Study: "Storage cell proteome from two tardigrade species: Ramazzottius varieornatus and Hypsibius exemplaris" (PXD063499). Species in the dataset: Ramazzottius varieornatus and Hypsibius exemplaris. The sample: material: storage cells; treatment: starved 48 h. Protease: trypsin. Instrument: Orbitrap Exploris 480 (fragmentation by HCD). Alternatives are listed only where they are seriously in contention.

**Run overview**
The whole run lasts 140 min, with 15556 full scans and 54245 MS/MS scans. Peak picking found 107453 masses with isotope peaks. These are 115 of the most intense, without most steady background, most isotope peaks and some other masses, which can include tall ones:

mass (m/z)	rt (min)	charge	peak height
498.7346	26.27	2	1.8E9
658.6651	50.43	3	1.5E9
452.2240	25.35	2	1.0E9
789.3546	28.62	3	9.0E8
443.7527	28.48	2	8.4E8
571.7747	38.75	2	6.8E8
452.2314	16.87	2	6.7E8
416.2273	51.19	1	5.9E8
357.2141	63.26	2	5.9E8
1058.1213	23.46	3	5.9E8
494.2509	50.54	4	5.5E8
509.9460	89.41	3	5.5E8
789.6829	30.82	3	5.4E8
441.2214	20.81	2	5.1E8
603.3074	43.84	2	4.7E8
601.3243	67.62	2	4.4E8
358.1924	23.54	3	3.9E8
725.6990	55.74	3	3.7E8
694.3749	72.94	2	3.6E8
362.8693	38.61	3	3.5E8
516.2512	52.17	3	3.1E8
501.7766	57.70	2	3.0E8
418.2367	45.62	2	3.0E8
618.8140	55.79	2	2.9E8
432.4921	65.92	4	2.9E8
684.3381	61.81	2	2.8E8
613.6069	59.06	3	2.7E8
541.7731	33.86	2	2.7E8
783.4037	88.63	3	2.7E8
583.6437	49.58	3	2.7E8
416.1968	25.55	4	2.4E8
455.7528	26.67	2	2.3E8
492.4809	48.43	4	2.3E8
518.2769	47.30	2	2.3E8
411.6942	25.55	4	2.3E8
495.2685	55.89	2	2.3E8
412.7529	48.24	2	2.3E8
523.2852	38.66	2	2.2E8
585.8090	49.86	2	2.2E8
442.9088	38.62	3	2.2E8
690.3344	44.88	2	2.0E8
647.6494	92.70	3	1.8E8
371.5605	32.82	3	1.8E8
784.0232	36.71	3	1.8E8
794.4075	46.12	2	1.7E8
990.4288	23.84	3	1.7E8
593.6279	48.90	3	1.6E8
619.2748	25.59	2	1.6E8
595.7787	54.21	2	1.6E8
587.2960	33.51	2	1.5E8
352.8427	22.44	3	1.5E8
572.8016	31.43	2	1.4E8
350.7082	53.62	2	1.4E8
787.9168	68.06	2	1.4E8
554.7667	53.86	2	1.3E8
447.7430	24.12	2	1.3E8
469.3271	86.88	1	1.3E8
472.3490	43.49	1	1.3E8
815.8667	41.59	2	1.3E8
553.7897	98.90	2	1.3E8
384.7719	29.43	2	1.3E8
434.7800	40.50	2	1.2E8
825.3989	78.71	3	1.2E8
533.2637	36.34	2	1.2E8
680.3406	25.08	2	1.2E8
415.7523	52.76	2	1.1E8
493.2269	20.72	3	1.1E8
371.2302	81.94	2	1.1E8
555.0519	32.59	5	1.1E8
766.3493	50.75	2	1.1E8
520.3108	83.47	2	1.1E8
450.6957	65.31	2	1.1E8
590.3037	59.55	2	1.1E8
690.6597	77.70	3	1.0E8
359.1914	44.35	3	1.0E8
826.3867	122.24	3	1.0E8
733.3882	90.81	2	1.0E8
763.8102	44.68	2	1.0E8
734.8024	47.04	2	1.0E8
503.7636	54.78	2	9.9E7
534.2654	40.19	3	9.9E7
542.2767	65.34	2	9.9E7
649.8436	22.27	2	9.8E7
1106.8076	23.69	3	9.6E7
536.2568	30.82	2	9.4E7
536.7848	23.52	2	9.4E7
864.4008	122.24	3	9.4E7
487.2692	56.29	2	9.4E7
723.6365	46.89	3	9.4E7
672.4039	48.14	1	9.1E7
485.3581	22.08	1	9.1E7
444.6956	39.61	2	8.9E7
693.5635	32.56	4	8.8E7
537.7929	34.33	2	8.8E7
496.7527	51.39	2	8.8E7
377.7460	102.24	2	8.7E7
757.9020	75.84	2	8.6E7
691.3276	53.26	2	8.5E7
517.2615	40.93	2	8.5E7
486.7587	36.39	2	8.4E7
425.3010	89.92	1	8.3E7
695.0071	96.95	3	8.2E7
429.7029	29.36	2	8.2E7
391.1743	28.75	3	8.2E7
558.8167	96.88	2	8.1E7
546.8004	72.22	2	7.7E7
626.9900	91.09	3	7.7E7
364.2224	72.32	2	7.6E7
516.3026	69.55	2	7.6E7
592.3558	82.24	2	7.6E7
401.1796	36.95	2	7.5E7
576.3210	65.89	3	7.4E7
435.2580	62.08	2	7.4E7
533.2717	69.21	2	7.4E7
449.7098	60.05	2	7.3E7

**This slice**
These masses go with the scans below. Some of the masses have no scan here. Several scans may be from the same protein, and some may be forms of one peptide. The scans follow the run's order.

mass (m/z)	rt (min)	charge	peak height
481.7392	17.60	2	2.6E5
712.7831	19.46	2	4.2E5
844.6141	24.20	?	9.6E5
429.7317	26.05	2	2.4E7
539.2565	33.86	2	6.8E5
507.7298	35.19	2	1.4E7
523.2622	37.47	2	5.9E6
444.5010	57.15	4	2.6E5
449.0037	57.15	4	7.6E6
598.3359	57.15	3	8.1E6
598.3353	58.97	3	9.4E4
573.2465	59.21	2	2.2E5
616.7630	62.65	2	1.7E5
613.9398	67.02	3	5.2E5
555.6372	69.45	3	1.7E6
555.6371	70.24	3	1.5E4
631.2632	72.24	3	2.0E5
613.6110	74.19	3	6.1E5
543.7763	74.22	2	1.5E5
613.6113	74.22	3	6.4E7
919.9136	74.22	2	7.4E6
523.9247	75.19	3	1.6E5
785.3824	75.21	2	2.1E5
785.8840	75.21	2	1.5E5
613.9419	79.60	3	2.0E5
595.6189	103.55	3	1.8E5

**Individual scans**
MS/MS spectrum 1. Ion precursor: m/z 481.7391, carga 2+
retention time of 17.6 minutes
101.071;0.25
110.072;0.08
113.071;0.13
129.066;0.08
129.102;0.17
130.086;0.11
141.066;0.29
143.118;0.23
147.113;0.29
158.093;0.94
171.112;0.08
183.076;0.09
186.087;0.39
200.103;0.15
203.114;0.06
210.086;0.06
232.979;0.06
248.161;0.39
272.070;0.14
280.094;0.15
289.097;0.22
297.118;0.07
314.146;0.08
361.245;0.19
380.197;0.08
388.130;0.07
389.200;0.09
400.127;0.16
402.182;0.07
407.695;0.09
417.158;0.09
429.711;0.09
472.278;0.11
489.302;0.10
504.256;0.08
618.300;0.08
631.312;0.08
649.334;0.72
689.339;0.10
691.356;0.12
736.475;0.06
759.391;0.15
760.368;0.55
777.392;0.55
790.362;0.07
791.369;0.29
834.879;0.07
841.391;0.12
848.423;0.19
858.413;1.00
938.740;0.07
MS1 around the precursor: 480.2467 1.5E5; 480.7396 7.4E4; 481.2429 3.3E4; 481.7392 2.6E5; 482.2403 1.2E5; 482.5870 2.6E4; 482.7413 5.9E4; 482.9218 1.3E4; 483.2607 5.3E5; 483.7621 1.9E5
Best match: NAQC[Carbamidomethyl]QLTK - 99%
Assignments:
101.071 → imm Q
129.102 → y1-H2O
130.086 → y1-NH3
147.113 → y1
158.093 → a2
186.087 → b2
200.103 → internal-AQ
248.161 → y2
289.097 → internal-QC[Carbamidomethyl]
297.118 → b3-NH3
314.146 → b3
361.245 → y3
380.197 → y6-H2O(2+)
389.200 → y6(2+)
402.182 → internal-C[Carbamidomethyl]QL
417.158 → internal-QC[Carbamidomethyl]Q
472.278 → y4-NH3
489.302 → y4
649.334 → y5
760.368 → y6-NH3
777.392 → y6
848.423 → y7

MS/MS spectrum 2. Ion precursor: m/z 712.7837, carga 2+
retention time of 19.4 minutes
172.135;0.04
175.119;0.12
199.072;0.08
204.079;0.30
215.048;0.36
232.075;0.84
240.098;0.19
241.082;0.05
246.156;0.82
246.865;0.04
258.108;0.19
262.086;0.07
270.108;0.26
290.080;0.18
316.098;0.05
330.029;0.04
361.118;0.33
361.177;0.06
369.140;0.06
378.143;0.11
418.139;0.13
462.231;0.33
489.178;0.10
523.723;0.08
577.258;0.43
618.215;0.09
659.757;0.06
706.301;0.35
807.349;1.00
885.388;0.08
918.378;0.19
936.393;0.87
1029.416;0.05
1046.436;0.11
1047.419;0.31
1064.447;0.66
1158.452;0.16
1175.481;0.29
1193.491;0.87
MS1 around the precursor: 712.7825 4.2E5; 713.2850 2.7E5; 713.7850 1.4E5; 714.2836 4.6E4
Best match: AC[Carbamidomethyl]EQETEDTDAR - 99%
Assignments:
175.119 → y1
204.079 → a2
232.075 → b2
240.098 → internal-EQ-H2O
246.156 → y2
258.108 → internal-EQ
262.086 → internal-C[Carbamidomethyl]E-CO
290.080 → internal-C[Carbamidomethyl]E
361.118 → b3
418.139 → internal-C[Carbamidomethyl]EQ
462.231 → y4
489.178 → b4
523.723 → y9-H2O(2+)
577.258 → y5
618.215 → b5
706.301 → y6
807.349 → y7
918.378 → y8-H2O
936.393 → y8
1046.436 → y9-H2O
1047.419 → y9-NH3
1064.447 → y9
1175.481 → y10-H2O
1193.491 → y10

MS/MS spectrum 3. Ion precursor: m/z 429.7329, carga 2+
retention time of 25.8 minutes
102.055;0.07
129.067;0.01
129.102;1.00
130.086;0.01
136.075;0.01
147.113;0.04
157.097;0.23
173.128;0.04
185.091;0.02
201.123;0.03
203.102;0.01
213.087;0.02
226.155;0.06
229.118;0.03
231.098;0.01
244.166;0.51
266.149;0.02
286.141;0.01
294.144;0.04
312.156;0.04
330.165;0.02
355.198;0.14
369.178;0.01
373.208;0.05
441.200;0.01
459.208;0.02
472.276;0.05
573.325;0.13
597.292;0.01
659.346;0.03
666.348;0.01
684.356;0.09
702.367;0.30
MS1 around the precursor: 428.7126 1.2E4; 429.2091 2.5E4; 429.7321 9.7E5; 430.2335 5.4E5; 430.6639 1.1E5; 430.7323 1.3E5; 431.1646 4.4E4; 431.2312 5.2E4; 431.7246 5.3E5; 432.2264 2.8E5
Best match: GVETVEPK - 99%
Assignments:
102.055 → imm E
129.102 → a2
130.086 → y1-NH3
147.113 → y1
157.097 → b2
173.128 → internal-TV-CO
201.123 → internal-TV
203.102 → internal-ET-CO
213.087 → internal-ET-H2O
226.155 → y2-H2O
229.118 → internal-VE
231.098 → internal-ET
244.166 → y2
286.141 → b3
312.156 → internal-VET-H2O
330.165 → internal-VET
355.198 → y3-H2O
369.178 → b4-H2O
373.208 → y3
459.208 → internal-ETVE
472.276 → y4
573.325 → y5
597.292 → b6-H2O
684.356 → y6-H2O
702.367 → y6

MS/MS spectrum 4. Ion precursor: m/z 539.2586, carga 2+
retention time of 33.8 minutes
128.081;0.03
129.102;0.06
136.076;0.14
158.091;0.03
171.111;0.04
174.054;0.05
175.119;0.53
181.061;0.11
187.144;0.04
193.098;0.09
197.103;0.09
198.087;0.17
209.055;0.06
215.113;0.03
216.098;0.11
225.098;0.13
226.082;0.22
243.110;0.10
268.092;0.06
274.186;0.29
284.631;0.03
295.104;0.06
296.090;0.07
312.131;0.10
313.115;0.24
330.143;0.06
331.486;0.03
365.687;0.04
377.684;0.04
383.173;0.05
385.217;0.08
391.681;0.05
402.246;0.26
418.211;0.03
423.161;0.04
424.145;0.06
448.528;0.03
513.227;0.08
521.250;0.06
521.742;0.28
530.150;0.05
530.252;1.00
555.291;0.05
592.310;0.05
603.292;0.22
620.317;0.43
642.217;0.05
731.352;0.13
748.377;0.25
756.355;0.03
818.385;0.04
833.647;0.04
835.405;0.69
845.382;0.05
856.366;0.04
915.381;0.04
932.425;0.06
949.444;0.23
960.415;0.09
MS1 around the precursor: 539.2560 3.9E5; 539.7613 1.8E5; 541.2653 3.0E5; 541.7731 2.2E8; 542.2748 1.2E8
Best match: QNSQW[Dioxidation]QVR - 90%
Assignments:
158.091 → y1-NH3
175.119 → y1
198.087 → internal-SQ-H2O
215.113 → a2
216.098 → internal-SQ
225.098 → b2-H2O
226.082 → b2-NH3
243.110 → b2
274.186 → y2
312.131 → b3-H2O
313.115 → b3-NH3
330.143 → b3
385.217 → y3-NH3
402.246 → y3
418.211 → y6(2+)
530.252 → p-H2O(2+)
603.292 → y4-NH3
620.317 → y4
731.352 → y5-NH3
748.377 → y5
818.385 → y6-NH3
835.405 → y6
932.425 → y7-NH3
949.444 → y7

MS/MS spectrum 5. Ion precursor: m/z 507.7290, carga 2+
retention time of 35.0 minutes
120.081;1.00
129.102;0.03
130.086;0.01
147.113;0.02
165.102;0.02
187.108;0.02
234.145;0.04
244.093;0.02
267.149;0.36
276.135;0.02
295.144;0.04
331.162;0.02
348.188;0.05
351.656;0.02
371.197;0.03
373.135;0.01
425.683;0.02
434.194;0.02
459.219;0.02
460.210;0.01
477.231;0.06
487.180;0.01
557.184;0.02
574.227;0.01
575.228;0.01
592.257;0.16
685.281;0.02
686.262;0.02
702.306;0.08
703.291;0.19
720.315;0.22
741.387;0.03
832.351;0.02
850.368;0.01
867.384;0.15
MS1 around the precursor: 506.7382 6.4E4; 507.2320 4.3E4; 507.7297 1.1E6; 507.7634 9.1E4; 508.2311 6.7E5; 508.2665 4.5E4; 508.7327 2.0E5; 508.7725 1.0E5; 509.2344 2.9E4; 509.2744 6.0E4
Best match: FFQDENSK - 99%
Assignments:
120.081 → imm F
129.102 → y1-H2O
130.086 → y1-NH3
147.113 → y1
234.145 → y2
244.093 → internal-QD
267.149 → a2
276.135 → internal-FQ
295.144 → b2
331.162 → y3-NH3
348.188 → y3
351.656 → y6-H2O(2+)
373.135 → internal-QDE
425.683 → y7-NH3(2+)
434.194 → y7(2+)
459.219 → y4-H2O
477.231 → y4
487.180 → internal-QDEN
575.228 → y5-NH3
592.257 → y5
702.306 → y6-H2O
703.291 → y6-NH3
720.315 → y6
867.384 → y7

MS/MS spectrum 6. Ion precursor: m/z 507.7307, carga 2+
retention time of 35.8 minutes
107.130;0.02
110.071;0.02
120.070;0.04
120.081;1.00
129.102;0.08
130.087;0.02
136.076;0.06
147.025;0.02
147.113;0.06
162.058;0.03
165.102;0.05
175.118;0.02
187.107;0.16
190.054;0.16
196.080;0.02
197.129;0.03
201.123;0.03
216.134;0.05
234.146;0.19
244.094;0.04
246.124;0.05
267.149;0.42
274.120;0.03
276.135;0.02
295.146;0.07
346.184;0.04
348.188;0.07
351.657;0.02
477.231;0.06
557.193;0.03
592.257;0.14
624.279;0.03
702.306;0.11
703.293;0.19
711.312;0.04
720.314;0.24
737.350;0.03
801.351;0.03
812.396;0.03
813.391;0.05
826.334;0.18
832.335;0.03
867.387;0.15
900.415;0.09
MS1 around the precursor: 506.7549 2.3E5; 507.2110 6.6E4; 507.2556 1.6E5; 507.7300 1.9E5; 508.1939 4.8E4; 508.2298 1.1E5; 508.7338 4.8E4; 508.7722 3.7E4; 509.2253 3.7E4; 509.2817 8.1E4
The same precursor as scan 5. Shared peaks include that scan's b2, y1, y2, y3, y4, y5, y6 and y7.
Best match: FFQDENSK - 99%
Assignments:
120.081 → imm F
129.102 → y1-H2O
130.087 → y1-NH3
147.113 → y1
216.134 → y2-H2O
234.146 → y2
244.094 → internal-QD
267.149 → a2
276.135 → internal-FQ
295.146 → b2
348.188 → y3
351.657 → y6-H2O(2+)
477.231 → y4
592.257 → y5
702.306 → y6-H2O
703.293 → y6-NH3
720.314 → y6
867.387 → y7

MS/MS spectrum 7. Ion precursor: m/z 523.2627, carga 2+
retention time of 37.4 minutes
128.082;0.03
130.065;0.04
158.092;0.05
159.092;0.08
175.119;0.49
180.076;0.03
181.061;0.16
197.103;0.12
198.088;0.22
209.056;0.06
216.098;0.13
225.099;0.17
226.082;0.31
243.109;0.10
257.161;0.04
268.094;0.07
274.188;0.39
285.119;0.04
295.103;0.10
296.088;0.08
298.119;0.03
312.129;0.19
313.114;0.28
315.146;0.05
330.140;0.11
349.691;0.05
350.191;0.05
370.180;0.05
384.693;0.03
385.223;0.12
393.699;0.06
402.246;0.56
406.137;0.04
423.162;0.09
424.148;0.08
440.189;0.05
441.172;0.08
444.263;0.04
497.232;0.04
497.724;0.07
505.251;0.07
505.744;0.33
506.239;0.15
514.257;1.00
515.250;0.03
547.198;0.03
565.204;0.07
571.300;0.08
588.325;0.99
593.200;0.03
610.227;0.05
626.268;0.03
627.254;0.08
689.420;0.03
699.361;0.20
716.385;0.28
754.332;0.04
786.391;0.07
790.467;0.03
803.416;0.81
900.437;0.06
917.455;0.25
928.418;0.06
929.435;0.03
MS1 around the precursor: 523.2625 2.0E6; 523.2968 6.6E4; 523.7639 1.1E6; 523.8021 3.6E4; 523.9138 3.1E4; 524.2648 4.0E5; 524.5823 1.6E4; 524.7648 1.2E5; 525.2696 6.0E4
Against scan 4, the neutral mass is about 31.99 Da lighter. Recurring here: scan 4's b2, b3, y1, y2 and y3. Shifted by that mass: that scan's y4 to 588.325, y5 to 716.385, y6 to 803.416, y7 to 917.455.
Best match: QNSQWQVR - 99%
Assignments:
158.092 → y1-NH3
159.092 → imm W
175.119 → y1
198.088 → internal-SQ-H2O
216.098 → internal-SQ
225.099 → b2-H2O
226.082 → b2-NH3
243.109 → b2
257.161 → y2-NH3
274.188 → y2
312.129 → b3-H2O
313.114 → b3-NH3
315.146 → internal-QW
330.140 → b3
385.223 → y3-NH3
393.699 → y6-NH3(2+)
402.246 → y3
440.189 → b4-H2O
441.172 → b4-NH3
514.257 → p-H2O(2+)
571.300 → y4-NH3
588.325 → y4
626.268 → b5-H2O
627.254 → b5-NH3
699.361 → y5-NH3
716.385 → y5
754.332 → b6-H2O
786.391 → y6-NH3
803.416 → y6
900.437 → y7-NH3
917.455 → y7

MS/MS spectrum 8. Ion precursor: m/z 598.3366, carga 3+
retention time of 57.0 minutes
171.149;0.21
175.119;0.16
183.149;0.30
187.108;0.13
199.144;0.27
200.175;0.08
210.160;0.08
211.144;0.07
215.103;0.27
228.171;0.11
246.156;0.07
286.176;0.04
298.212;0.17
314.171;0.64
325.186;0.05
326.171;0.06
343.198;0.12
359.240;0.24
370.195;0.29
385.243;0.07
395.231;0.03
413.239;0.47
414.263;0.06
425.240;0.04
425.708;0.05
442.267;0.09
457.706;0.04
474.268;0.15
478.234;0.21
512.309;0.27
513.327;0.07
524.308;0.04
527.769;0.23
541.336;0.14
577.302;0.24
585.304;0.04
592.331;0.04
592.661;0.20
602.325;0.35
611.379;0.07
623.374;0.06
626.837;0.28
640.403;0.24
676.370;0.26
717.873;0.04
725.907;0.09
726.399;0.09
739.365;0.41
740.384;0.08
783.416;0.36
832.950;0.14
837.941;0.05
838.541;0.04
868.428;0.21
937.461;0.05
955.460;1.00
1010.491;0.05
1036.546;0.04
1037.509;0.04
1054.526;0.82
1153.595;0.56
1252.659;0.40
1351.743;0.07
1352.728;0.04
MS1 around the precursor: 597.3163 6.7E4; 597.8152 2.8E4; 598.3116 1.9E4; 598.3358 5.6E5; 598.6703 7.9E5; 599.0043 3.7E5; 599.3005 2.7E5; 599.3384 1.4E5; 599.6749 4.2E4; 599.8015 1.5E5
Best match: KVDVVVVVSEHQDIAR - 99%
Assignments:
171.149 → internal-VV-CO
175.119 → y1
187.108 → internal-VS
199.144 → internal-VV
200.175 → a2
210.160 → b2-H2O
211.144 → b2-NH3
215.103 → internal-VD
228.171 → b2
246.156 → y2
286.176 → internal-VVS
298.212 → internal-VVV
314.171 → internal-VDV
325.186 → b3-H2O
326.171 → b3-NH3
343.198 → b3
359.240 → y3
370.195 → y6(2+)
385.243 → internal-VVVS
413.239 → internal-VDVV
425.240 → b4-NH3
425.708 → y7-H2O(2+)
442.267 → b4
474.268 → y4
478.234 → y8(2+)
524.308 → b5-NH3
527.769 → y9(2+)
541.336 → b5
577.302 → y10(2+)
585.304 → y5-NH3
592.331 → p-H2O(3+)
592.661 → p-NH3(3+)
602.325 → y5
623.374 → b6-NH3
626.837 → y11(2+)
640.403 → b6
676.370 → y12(2+)
725.907 → y13(2+)
783.416 → y14(2+)
832.950 → y15(2+)
838.541 → b8
868.428 → y7
955.460 → y8
1037.509 → y9-NH3
1054.526 → y9
1153.595 → y10
1252.659 → y11
1351.743 → y12

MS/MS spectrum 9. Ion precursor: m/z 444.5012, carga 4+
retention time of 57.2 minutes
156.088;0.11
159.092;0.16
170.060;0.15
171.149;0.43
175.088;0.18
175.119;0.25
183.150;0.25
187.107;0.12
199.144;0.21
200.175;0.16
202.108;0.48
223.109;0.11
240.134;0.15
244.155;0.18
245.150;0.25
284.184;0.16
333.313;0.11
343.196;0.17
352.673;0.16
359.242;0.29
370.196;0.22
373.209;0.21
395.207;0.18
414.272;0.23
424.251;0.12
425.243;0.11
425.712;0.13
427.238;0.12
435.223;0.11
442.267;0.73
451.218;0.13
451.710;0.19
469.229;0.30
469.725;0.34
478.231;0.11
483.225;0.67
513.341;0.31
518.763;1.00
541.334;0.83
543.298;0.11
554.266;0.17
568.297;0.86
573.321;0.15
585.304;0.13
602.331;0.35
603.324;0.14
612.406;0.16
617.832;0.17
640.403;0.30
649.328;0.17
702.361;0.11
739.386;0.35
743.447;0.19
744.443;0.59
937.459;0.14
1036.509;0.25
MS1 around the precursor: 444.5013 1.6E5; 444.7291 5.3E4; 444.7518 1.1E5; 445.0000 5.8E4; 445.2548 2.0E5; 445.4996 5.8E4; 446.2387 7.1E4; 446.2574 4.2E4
Compared with scan 8, this peptide measures about 18.01 Da lighter. Shared peaks include that scan's b3, b4, b5, b6, y1, y3, y5 and y6(2+). Shifted by that mass, divided by the ion's charge: scan 8's y8 to 937.459, y8(2+) to 469.229, y9 to 1036.509, y9(2+) to 518.763, y10(2+) to 568.297.
Best match: KVDVVVVVSE[Dehydrated]HQDIAR - 75%; else KVDVVVVVS[Dehydrated]EHQDIAR - 15%
The fragments leave the site open.
Assignments (best match):
171.149 → internal-VV-CO
175.119 → y1
187.107 → internal-VS
199.144 → internal-VV
200.175 → a2
343.196 → b3
359.242 → y3
370.196 → y6(2+)
414.272 → a4
424.251 → b4-H2O
425.243 → b4-NH3
425.712 → y7(2+)
442.267 → b4
469.229 → y8(2+)
513.341 → a5
518.763 → y9(2+)
541.334 → b5
568.297 → y10(2+)
585.304 → y5-NH3
602.331 → y5
612.406 → a6
617.832 → y11(2+)
640.403 → b6
739.386 → y6
937.459 → y8
1036.509 → y9

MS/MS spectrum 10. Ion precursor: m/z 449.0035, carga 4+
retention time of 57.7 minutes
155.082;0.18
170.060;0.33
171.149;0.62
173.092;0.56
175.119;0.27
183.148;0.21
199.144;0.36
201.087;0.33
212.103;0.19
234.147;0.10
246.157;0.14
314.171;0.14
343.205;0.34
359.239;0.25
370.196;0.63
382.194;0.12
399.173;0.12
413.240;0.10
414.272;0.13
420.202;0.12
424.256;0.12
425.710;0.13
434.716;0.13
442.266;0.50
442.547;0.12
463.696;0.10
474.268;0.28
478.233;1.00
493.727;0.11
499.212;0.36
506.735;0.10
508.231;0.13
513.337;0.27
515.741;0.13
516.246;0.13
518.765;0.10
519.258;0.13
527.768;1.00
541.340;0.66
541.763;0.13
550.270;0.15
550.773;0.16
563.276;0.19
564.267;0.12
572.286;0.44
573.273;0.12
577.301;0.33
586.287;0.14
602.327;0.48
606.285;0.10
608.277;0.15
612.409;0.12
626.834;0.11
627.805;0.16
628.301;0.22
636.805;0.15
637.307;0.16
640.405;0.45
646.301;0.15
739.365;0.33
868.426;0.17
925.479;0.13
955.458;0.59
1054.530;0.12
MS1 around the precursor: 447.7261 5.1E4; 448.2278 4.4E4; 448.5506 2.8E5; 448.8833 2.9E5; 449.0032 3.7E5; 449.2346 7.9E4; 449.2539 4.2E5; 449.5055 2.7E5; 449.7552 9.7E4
Same neutral mass as scan 8, in a different charge state. Recurring here: that scan's y6(2+), y7, y8, y8(2+), y9, y9(2+), y10(2+) and y11(2+).
Best match: KVDVVVVVSEHQDIAR - 99%
Assignments:
171.149 → internal-VV-CO
175.119 → y1
199.144 → internal-VV
246.157 → y2
314.171 → internal-VDV
359.239 → y3
370.196 → y6(2+)
413.240 → internal-VDVV
414.272 → a4
424.256 → b4-H2O
425.710 → y7-H2O(2+)
434.716 → y7(2+)
442.266 → b4
474.268 → y4
478.233 → y8(2+)
513.337 → a5
518.765 → y9-H2O(2+)
519.258 → y9-NH3(2+)
527.768 → y9(2+)
541.340 → b5
577.301 → y10(2+)
602.327 → y5
612.409 → a6
626.834 → y11(2+)
640.405 → b6
868.426 → y7
955.458 → y8
1054.530 → y9

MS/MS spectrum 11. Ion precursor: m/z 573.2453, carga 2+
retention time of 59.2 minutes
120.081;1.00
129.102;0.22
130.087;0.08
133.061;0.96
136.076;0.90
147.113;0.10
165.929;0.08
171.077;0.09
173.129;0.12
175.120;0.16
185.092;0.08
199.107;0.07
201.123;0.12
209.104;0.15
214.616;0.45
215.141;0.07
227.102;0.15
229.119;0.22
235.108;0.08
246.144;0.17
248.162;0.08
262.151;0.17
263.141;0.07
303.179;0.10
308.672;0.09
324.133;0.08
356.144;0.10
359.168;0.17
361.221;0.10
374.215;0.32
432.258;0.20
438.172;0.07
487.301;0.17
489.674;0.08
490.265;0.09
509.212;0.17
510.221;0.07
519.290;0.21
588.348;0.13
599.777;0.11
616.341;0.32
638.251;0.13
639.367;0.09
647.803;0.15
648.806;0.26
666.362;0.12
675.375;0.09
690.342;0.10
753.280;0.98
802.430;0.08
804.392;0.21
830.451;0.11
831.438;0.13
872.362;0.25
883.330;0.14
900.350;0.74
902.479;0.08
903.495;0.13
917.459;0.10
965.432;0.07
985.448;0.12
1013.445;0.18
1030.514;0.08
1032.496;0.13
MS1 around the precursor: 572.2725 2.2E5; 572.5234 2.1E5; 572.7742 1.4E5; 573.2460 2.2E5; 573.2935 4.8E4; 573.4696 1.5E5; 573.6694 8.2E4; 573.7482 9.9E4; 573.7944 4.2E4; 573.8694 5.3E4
Best match: HADNAEDFLN - 99%
Assignments:
120.081 → imm F
133.061 → y1
209.104 → b2
229.119 → y2-NH3
246.144 → y2
324.133 → b3
438.172 → b4
509.212 → b5
638.251 → b6
753.280 → b7
883.330 → b8-NH3
900.350 → b8
1013.445 → b9

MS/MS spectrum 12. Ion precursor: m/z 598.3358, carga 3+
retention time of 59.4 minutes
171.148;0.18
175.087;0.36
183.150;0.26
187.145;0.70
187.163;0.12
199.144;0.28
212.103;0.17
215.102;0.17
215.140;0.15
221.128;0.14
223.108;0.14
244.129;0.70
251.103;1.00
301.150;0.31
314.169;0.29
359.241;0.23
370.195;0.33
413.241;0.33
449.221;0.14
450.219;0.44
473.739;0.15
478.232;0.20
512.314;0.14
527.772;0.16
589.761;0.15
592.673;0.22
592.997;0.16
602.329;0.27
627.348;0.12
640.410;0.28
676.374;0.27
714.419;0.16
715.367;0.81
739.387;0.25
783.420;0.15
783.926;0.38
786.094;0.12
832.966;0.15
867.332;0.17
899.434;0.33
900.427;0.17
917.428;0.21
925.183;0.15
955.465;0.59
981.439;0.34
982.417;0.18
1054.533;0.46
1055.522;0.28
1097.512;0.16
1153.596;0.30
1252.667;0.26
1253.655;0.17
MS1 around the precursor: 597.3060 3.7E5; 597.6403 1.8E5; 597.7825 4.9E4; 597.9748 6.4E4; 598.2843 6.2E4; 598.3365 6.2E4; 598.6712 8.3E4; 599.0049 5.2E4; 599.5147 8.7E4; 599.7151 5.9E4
The same neutral mass as scan 10, in a different charge state, but 2 min later. Recurring here: that scan's b6, y3, y5, y6(2+), y8, y8(2+), y9 and y9(2+).
Best match: KVDVVVVVSEHQDIAR - 99%
Assignments:
359.241 → y3
370.195 → y6(2+)
413.241 → internal-VDVV
478.232 → y8(2+)
527.772 → y9(2+)
602.329 → y5
640.410 → b6
676.374 → y12(2+)
739.387 → y6
783.420 → y14(2+)
832.966 → y15(2+)
955.465 → y8
1054.533 → y9
1153.596 → y10
1252.667 → y11

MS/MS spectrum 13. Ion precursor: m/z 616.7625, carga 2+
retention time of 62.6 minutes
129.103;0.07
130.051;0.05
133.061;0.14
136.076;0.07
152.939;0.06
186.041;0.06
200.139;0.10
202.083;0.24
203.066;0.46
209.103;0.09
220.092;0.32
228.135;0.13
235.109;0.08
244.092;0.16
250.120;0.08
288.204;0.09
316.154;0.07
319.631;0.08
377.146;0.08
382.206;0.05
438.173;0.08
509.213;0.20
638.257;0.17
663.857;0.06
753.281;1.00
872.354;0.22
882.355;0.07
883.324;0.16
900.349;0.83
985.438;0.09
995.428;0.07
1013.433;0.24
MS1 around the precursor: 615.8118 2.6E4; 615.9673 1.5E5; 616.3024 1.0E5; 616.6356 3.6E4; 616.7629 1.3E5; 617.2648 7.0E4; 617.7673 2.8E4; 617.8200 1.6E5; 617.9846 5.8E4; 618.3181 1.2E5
Relative to scan 11, this peptide measures about 87.03 Da heavier. The peaks in common include that scan's b2, b4, b5, b6, b7, b8 and b9. Shifted by that mass: scan 11's y1 to 220.092 (y2 here).
Best match: HADNAEDFLNS - 99%
Assignments:
200.139 → internal-LN-CO
202.083 → y2-H2O
203.066 → y2-NH3
209.103 → b2
220.092 → y2
228.135 → internal-LN
316.154 → y3-NH3
319.631 → b6(2+)
377.146 → b7(2+)
438.173 → b4
509.213 → b5
638.257 → b6
753.281 → b7
872.354 → a8
883.324 → b8-NH3
900.349 → b8
985.438 → a9
995.428 → b9-H2O
1013.433 → b9

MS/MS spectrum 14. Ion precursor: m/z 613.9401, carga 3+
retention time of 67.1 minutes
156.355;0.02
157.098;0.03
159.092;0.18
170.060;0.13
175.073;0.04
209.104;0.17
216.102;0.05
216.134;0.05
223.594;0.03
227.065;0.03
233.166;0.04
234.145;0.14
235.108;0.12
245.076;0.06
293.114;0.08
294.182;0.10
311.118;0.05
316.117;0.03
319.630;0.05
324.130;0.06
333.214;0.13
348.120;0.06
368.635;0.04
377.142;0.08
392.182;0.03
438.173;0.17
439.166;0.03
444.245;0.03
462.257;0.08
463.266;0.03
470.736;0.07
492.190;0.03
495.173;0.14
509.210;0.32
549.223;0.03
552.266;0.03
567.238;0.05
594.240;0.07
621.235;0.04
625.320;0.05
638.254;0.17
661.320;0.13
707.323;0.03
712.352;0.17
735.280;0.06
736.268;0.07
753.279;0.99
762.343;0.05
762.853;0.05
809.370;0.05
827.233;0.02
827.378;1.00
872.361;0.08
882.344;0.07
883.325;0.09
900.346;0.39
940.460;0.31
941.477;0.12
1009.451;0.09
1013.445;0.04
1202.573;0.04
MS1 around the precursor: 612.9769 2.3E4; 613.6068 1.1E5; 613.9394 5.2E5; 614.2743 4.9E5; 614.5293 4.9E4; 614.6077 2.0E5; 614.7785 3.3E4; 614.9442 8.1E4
Relative to scan 13, the neutral mass is about 607.29 Da heavier. Shared peaks include scan 13's b2, b4, b5, b6, b6(2+), b7, b7(2+) and b8. Shifted by that mass: that scan's y2 to 827.378 (y7 here).
Best match: HADNAEDFLN[Deamidated]SYEVSK - 99%
Assignments:
209.104 → b2
216.134 → y2-H2O
227.065 → internal-ED-H2O
234.145 → y2
245.076 → internal-ED
293.114 → internal-YE
311.118 → b6-NH3(2+)
316.117 → internal-AED
319.630 → b6(2+)
324.130 → b3
333.214 → y3
368.635 → b7-NH3(2+)
377.142 → b7(2+)
392.182 → internal-YEV
438.173 → b4
444.245 → y4-H2O
462.257 → y4
470.736 → y8(2+)
495.173 → internal-N[Deamidated]SYE
509.210 → b5
625.320 → y5
638.254 → b6
712.352 → y6
753.279 → b7
809.370 → y7-H2O
827.378 → y7
882.344 → b8-H2O
883.325 → b8-NH3
900.346 → b8
940.460 → y8

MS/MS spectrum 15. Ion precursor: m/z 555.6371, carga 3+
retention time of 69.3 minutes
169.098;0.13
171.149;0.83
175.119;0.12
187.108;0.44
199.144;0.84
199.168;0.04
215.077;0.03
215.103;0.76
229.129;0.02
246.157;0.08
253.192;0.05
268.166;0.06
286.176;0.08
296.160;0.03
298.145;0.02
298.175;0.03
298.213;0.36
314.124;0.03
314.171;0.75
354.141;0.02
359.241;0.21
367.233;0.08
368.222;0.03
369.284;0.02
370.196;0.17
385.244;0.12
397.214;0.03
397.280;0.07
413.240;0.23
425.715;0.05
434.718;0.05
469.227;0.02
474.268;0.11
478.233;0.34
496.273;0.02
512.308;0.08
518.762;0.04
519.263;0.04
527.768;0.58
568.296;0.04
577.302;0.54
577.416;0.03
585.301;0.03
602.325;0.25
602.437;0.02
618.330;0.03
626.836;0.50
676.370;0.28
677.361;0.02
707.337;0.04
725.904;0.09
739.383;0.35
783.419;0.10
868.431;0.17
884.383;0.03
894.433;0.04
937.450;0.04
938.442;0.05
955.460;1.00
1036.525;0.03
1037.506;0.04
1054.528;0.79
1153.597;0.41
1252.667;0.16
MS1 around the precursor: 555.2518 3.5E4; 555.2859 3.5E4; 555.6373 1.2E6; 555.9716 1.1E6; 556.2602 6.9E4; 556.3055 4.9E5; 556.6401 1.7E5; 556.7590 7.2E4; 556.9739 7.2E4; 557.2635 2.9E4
Relative to scan 10, the neutral mass is about 128.10 Da lighter. Recurring here: that scan's y7, y7(2+), y8, y8(2+), y9, y9(2+), y10(2+) and y11(2+). Shifted by that mass: scan 10's b4 to 314.171 (b3 here), b5 to 413.240 (b4 here), b6 to 512.308 (b5 here).
Best match: VDVVVVVSEHQDIAR - 99%
Assignments:
171.149 → internal-VV-CO
175.119 → y1
187.108 → a2
199.144 → internal-VV
215.103 → b2
229.129 → y2-NH3
246.157 → y2
286.176 → a3
296.160 → b3-H2O
298.213 → internal-VVV
314.171 → b3
354.141 → internal-SEH
359.241 → y3
370.196 → y6(2+)
385.244 → a4
397.280 → internal-VVVV
413.240 → b4
425.715 → y7-H2O(2+)
434.718 → y7(2+)
469.227 → y8-H2O(2+)
474.268 → y4
478.233 → y8(2+)
512.308 → b5
518.762 → y9-H2O(2+)
519.263 → y9-H2O(2+) M+1
527.768 → y9(2+)
568.296 → y10-H2O(2+)
577.302 → y10(2+)
585.301 → y5-NH3
602.325 → y5
626.836 → y11(2+)
676.370 → y12(2+)
725.904 → y13(2+)
739.383 → y6
783.419 → y14(2+)
868.431 → y7
937.450 → y8-H2O
938.442 → y8-NH3
955.460 → y8
1036.525 → y9-H2O
1037.506 → y9-NH3
1054.528 → y9
1153.597 → y10
1252.667 → y11

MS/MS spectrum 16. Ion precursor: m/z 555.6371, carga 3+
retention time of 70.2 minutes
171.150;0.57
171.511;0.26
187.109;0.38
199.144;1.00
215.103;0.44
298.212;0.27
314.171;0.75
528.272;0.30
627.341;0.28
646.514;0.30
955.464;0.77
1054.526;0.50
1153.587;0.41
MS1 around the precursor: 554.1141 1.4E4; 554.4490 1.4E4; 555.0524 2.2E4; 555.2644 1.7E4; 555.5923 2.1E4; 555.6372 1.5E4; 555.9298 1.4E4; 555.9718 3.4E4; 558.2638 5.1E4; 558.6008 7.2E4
The same precursor as scan 15. The peaks in common include scan 15's b2, b3, y8, y9 and y10.
Best match: VDVVVVVSEHQDIAR - 90%
Assignments:
171.150 → internal-VV-CO
187.109 → a2
199.144 → internal-VV
215.103 → b2
298.212 → internal-VVV
314.171 → b3
955.464 → y8
1054.526 → y9
1153.587 → y10

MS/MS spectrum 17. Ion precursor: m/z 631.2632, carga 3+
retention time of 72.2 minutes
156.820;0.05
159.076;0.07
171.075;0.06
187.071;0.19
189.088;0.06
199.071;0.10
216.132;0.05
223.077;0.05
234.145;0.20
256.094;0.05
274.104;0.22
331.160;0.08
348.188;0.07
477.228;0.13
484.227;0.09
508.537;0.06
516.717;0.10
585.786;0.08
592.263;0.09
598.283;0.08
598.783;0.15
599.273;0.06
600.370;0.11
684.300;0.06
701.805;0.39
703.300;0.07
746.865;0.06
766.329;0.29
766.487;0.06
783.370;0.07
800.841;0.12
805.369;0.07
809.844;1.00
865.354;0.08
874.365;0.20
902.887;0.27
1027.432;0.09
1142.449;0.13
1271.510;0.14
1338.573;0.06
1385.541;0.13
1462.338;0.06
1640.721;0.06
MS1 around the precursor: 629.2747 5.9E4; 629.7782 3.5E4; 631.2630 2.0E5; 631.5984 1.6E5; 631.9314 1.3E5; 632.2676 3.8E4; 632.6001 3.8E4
Against scan 6, this peptide measures about 877.32 Da heavier. The peaks in common include scan 6's y2, y3, y4 and y5.
Best match: SGESECERFFQDENSK - 99%
Assignments:
159.076 → internal-GE-CO
187.071 → internal-GE
216.132 → y2-H2O
234.145 → y2
256.094 → b3-H2O
274.104 → b3
331.160 → y3-NH3
348.188 → y3
477.228 → y4
585.786 → y9(2+)
592.263 → y5
701.805 → y11(2+)
703.300 → y6-NH3
766.329 → y12(2+)
800.841 → y13-H2O(2+)
809.844 → y13(2+)
865.354 → y14-H2O(2+)
874.365 → y14(2+)
902.887 → y15(2+)

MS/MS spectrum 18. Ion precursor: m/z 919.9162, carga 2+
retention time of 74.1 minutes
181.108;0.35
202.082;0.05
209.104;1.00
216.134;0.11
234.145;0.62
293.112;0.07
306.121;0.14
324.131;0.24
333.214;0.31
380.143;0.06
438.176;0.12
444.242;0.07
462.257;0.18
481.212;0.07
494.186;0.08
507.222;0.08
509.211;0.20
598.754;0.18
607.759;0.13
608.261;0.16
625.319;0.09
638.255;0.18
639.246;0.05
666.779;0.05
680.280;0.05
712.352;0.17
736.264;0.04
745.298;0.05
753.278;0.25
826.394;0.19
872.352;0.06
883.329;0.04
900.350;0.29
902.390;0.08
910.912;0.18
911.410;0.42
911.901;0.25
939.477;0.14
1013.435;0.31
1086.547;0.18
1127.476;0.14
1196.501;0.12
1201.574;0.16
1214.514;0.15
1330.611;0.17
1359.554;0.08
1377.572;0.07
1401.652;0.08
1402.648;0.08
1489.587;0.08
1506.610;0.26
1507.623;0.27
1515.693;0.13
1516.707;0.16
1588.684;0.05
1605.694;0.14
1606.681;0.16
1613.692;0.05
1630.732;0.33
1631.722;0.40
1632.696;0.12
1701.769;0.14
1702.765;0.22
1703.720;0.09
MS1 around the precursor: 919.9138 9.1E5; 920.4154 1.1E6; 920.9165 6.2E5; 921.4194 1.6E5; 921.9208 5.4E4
Compared with scan 14, the neutral mass is about 0.98 Da lighter. Recurring here: that scan's b6, b7, b8, y2, y3, y4, y5 and y6. Moved by the same mass: that scan's y7 to 826.394, y8 to 939.477.
Best match: HADNAEDFLNSYEVSK - 99%
Assignments:
181.108 → a2
202.082 → internal-NS
209.104 → b2
216.134 → y2-H2O
234.145 → y2
293.112 → internal-YE
306.121 → b3-H2O
324.131 → b3
333.214 → y3
380.143 → internal-SYE
438.176 → b4
444.242 → y4-H2O
462.257 → y4
481.212 → a5
494.186 → internal-NSYE
507.222 → b9(2+)
509.211 → b5
598.754 → b11-H2O(2+)
607.759 → b11(2+)
608.261 → b11(2+) M+1
625.319 → y5
638.255 → b6
680.280 → b12-H2O(2+)
712.352 → y6
745.298 → b13-NH3(2+)
753.278 → b7
826.394 → y7
872.352 → a8
883.329 → b8-NH3
900.350 → b8
910.912 → p-H2O(2+)
911.410 → p-NH3(2+)
939.477 → y8
1013.435 → b9
1086.547 → y9
1127.476 → b10
1196.501 → b11-H2O
1201.574 → y10
1214.514 → b11
1330.611 → y11
1359.554 → b12-H2O
1377.572 → b12
1401.652 → y12
1402.648 → y12 M+1
1489.587 → b13-NH3
1506.610 → b13
1507.623 → b13 M+1
1515.693 → y13
1516.707 → y13 M+1
1605.694 → b14
1613.692 → y14-NH3
1630.732 → y14
1631.722 → y14 M+1
1701.769 → y15
1702.765 → y15 M+1

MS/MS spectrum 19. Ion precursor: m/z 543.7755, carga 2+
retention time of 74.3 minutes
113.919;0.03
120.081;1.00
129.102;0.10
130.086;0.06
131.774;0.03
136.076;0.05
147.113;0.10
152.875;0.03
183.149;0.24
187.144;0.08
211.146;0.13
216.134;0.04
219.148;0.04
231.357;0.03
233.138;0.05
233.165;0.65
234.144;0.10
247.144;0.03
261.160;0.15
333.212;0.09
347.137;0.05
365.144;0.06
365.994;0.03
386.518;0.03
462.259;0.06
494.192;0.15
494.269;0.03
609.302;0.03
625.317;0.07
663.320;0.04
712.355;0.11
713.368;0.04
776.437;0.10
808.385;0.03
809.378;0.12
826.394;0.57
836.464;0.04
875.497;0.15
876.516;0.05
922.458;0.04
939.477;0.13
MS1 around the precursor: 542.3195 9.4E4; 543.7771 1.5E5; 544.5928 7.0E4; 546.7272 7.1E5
Compared with scan 18, the neutral mass is about 752.28 Da lighter. The two peak together, so the shorter may have broken off the longer in the ion source. The peaks in common include scan 18's y2, y3, y4, y5, y6, y7 and y8. Moved by the same mass: scan 18's b9 to 261.160 (b2 here).
Best match: FLNSYEVSK - 99%
Assignments:
120.081 → imm F
129.102 → y1-H2O
130.086 → y1-NH3
136.076 → imm Y
147.113 → y1
216.134 → y2-H2O
233.165 → a2
234.144 → y2
261.160 → b2
333.212 → y3
347.137 → internal-NSY-H2O
365.144 → internal-NSY
462.259 → y4
494.192 → internal-NSYE
625.317 → y5
712.355 → y6
808.385 → y7-H2O
826.394 → y7
922.458 → y8-NH3
939.477 → y8

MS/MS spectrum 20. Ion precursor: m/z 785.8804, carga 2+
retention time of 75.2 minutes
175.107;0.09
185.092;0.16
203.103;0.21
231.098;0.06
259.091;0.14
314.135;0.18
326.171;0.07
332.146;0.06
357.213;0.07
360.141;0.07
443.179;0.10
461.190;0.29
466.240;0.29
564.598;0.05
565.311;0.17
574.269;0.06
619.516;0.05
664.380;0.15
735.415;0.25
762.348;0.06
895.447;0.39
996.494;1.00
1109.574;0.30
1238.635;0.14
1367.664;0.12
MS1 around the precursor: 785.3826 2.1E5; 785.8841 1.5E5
Best match: TTEEITC[Carbamidomethyl]AVVGAYR isolated at M+1 - 90%
Assignments:
175.107 → a2
185.092 → b2-H2O
203.103 → b2
231.098 → internal-TE
259.091 → internal-EE
314.135 → b3-H2O
332.146 → b3
360.141 → internal-TEE
443.179 → b4-H2O
461.190 → b4
466.240 → y4
565.311 → y5
574.269 → b5
664.380 → y6
735.415 → y7
895.447 → y8
996.494 → y9
1109.574 → y10
1367.664 → y12

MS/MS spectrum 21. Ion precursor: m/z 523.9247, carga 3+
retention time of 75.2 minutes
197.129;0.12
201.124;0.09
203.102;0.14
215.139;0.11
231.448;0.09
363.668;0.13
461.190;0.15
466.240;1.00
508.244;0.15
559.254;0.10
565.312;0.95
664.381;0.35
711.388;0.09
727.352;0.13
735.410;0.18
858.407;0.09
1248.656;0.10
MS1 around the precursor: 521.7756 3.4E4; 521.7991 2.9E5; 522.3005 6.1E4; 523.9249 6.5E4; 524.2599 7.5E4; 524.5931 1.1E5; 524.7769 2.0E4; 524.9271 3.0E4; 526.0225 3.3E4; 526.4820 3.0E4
Best match: TTEEITC[Carbamidomethyl]AVVGAYR - 90%
Assignments:
197.129 → internal-IT-H2O
203.102 → b2
215.139 → internal-IT
461.190 → b4
466.240 → y4
565.312 → y5
664.381 → y6
735.410 → y7

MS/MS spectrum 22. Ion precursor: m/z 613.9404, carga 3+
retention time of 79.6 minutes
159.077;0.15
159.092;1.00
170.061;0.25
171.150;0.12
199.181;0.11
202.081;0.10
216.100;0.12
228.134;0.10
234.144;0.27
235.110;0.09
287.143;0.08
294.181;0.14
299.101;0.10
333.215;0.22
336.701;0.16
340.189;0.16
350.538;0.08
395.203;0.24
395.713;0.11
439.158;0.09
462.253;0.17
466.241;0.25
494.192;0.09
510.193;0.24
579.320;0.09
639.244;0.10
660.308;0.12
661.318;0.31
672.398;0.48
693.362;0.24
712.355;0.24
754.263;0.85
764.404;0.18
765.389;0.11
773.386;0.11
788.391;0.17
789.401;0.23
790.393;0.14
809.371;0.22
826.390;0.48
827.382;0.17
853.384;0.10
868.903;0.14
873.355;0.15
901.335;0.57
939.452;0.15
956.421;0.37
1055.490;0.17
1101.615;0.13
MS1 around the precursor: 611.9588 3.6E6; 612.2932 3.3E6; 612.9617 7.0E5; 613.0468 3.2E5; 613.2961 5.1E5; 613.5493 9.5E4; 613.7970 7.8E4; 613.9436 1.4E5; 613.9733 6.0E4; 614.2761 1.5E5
The same precursor as scan 14, but 13 min later. A modification may sit on another residue here, which would move the fragments between the two sites. Shared peaks include that scan's y2, y3, y4 and y6.
Best match: HADN[Deamidated]AEDFLNSYEVSK - 95%
Assignments:
234.144 → y2
333.215 → y3
439.158 → b4
462.253 → y4
494.192 → internal-NSYE
510.193 → b5
639.244 → b6
712.355 → y6
754.263 → b7
809.371 → y7-NH3
826.390 → y7
901.335 → b8

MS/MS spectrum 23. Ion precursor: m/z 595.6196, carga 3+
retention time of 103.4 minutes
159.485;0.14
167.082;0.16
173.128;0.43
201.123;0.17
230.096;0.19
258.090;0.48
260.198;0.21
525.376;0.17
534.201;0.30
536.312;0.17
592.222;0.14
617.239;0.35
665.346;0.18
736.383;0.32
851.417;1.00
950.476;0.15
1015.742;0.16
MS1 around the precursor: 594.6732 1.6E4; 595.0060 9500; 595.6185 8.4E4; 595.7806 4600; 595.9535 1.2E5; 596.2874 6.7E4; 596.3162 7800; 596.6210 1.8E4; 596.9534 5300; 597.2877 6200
Best match: LSPC[Carbamidomethyl]FETVDAEEFLK - 99%
Assignments:
173.128 → a2
201.123 → b2
230.096 → internal-PC[Carbamidomethyl]-CO
258.090 → internal-PC[Carbamidomethyl]
260.198 → y2
534.201 → internal-PC[Carbamidomethyl]FE
536.312 → y4
665.346 → y5
736.383 → y6
851.417 → y7
950.476 → y8

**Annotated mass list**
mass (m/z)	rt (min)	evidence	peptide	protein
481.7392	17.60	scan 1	NAQC[Carbamidomethyl]QLTK	Vitellogenin domain-containing protein (A0A1D1UL60)
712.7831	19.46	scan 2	AC[Carbamidomethyl]EQETEDTDAR	Vitellogenin domain-containing protein (A0A1D1UL60)
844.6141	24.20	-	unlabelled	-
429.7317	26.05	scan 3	GVETVEPK	Vitellogenin domain-containing protein (A0A1D1UL60)
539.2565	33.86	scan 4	QNSQW[Dioxidation]QVR	Vitellogenin domain-containing protein (A0A1D1UL60)
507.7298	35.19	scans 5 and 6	FFQDENSK	Vitellogenin domain-containing protein (A0A1D1UL60)
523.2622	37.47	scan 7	QNSQWQVR	Vitellogenin domain-containing protein (A0A1D1UL60)
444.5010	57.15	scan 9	KVDVVVVVSE[Dehydrated]HQDIAR (site uncertain)	Vitellogenin domain-containing protein (A0A1D1UL60)
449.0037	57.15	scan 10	KVDVVVVVSEHQDIAR	Vitellogenin domain-containing protein (A0A1D1UL60)
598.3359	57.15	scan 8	KVDVVVVVSEHQDIAR	Vitellogenin domain-containing protein (A0A1D1UL60)
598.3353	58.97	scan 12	KVDVVVVVSEHQDIAR	Vitellogenin domain-containing protein (A0A1D1UL60)
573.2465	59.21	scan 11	HADNAEDFLN	Vitellogenin domain-containing protein (A0A1D1UL60)
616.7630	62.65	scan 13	HADNAEDFLNS	Vitellogenin domain-containing protein (A0A1D1UL60)
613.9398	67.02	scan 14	HADNAEDFLN[Deamidated]SYEVSK	Vitellogenin domain-containing protein (A0A1D1UL60)
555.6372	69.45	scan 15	VDVVVVVSEHQDIAR	Vitellogenin domain-containing protein (A0A1D1UL60)
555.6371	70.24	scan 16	VDVVVVVSEHQDIAR	Vitellogenin domain-containing protein (A0A1D1UL60)
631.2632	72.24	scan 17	SGESECERFFQDENSK	Vitellogenin domain-containing protein (A0A1D1UL60)
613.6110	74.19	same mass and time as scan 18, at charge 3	HADNAEDFLNSYEVSK	Vitellogenin domain-containing protein (A0A1D1UL60)
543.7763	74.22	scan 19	FLNSYEVSK	Vitellogenin domain-containing protein (A0A1D1UL60)
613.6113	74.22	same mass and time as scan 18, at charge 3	HADNAEDFLNSYEVSK	Vitellogenin domain-containing protein (A0A1D1UL60)
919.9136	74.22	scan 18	HADNAEDFLNSYEVSK	Vitellogenin domain-containing protein (A0A1D1UL60)
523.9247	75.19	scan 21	TTEEITC[Carbamidomethyl]AVVGAYR	Vitellogenin domain-containing protein (A0A1D1UL60)
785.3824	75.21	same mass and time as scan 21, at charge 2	TTEEITC[Carbamidomethyl]AVVGAYR	Vitellogenin domain-containing protein (A0A1D1UL60)
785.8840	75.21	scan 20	TTEEITC[Carbamidomethyl]AVVGAYR isolated at M+1	Vitellogenin domain-containing protein (A0A1D1UL60)
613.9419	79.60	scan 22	HADN[Deamidated]AEDFLNSYEVSK	Vitellogenin domain-containing protein (A0A1D1UL60)
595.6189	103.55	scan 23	LSPC[Carbamidomethyl]FETVDAEEFLK	Vitellogenin domain-containing protein (A0A1D1UL60)

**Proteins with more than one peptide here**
- Scans 1, 2, 3, 4, 5, 6, 7, 8, 9, 10, 11, 12, 13, 14, 15, 16, 17, 18, 19, 20, 21, 22 and 23: 14 peptides of Vitellogenin domain-containing protein (RvY_01091-1, A0A1D1UL60). These scans cover residues 2837-2860, 2878-2934, 2941-2948, 2958-2965 and 2970-2985 of its 3233 residues.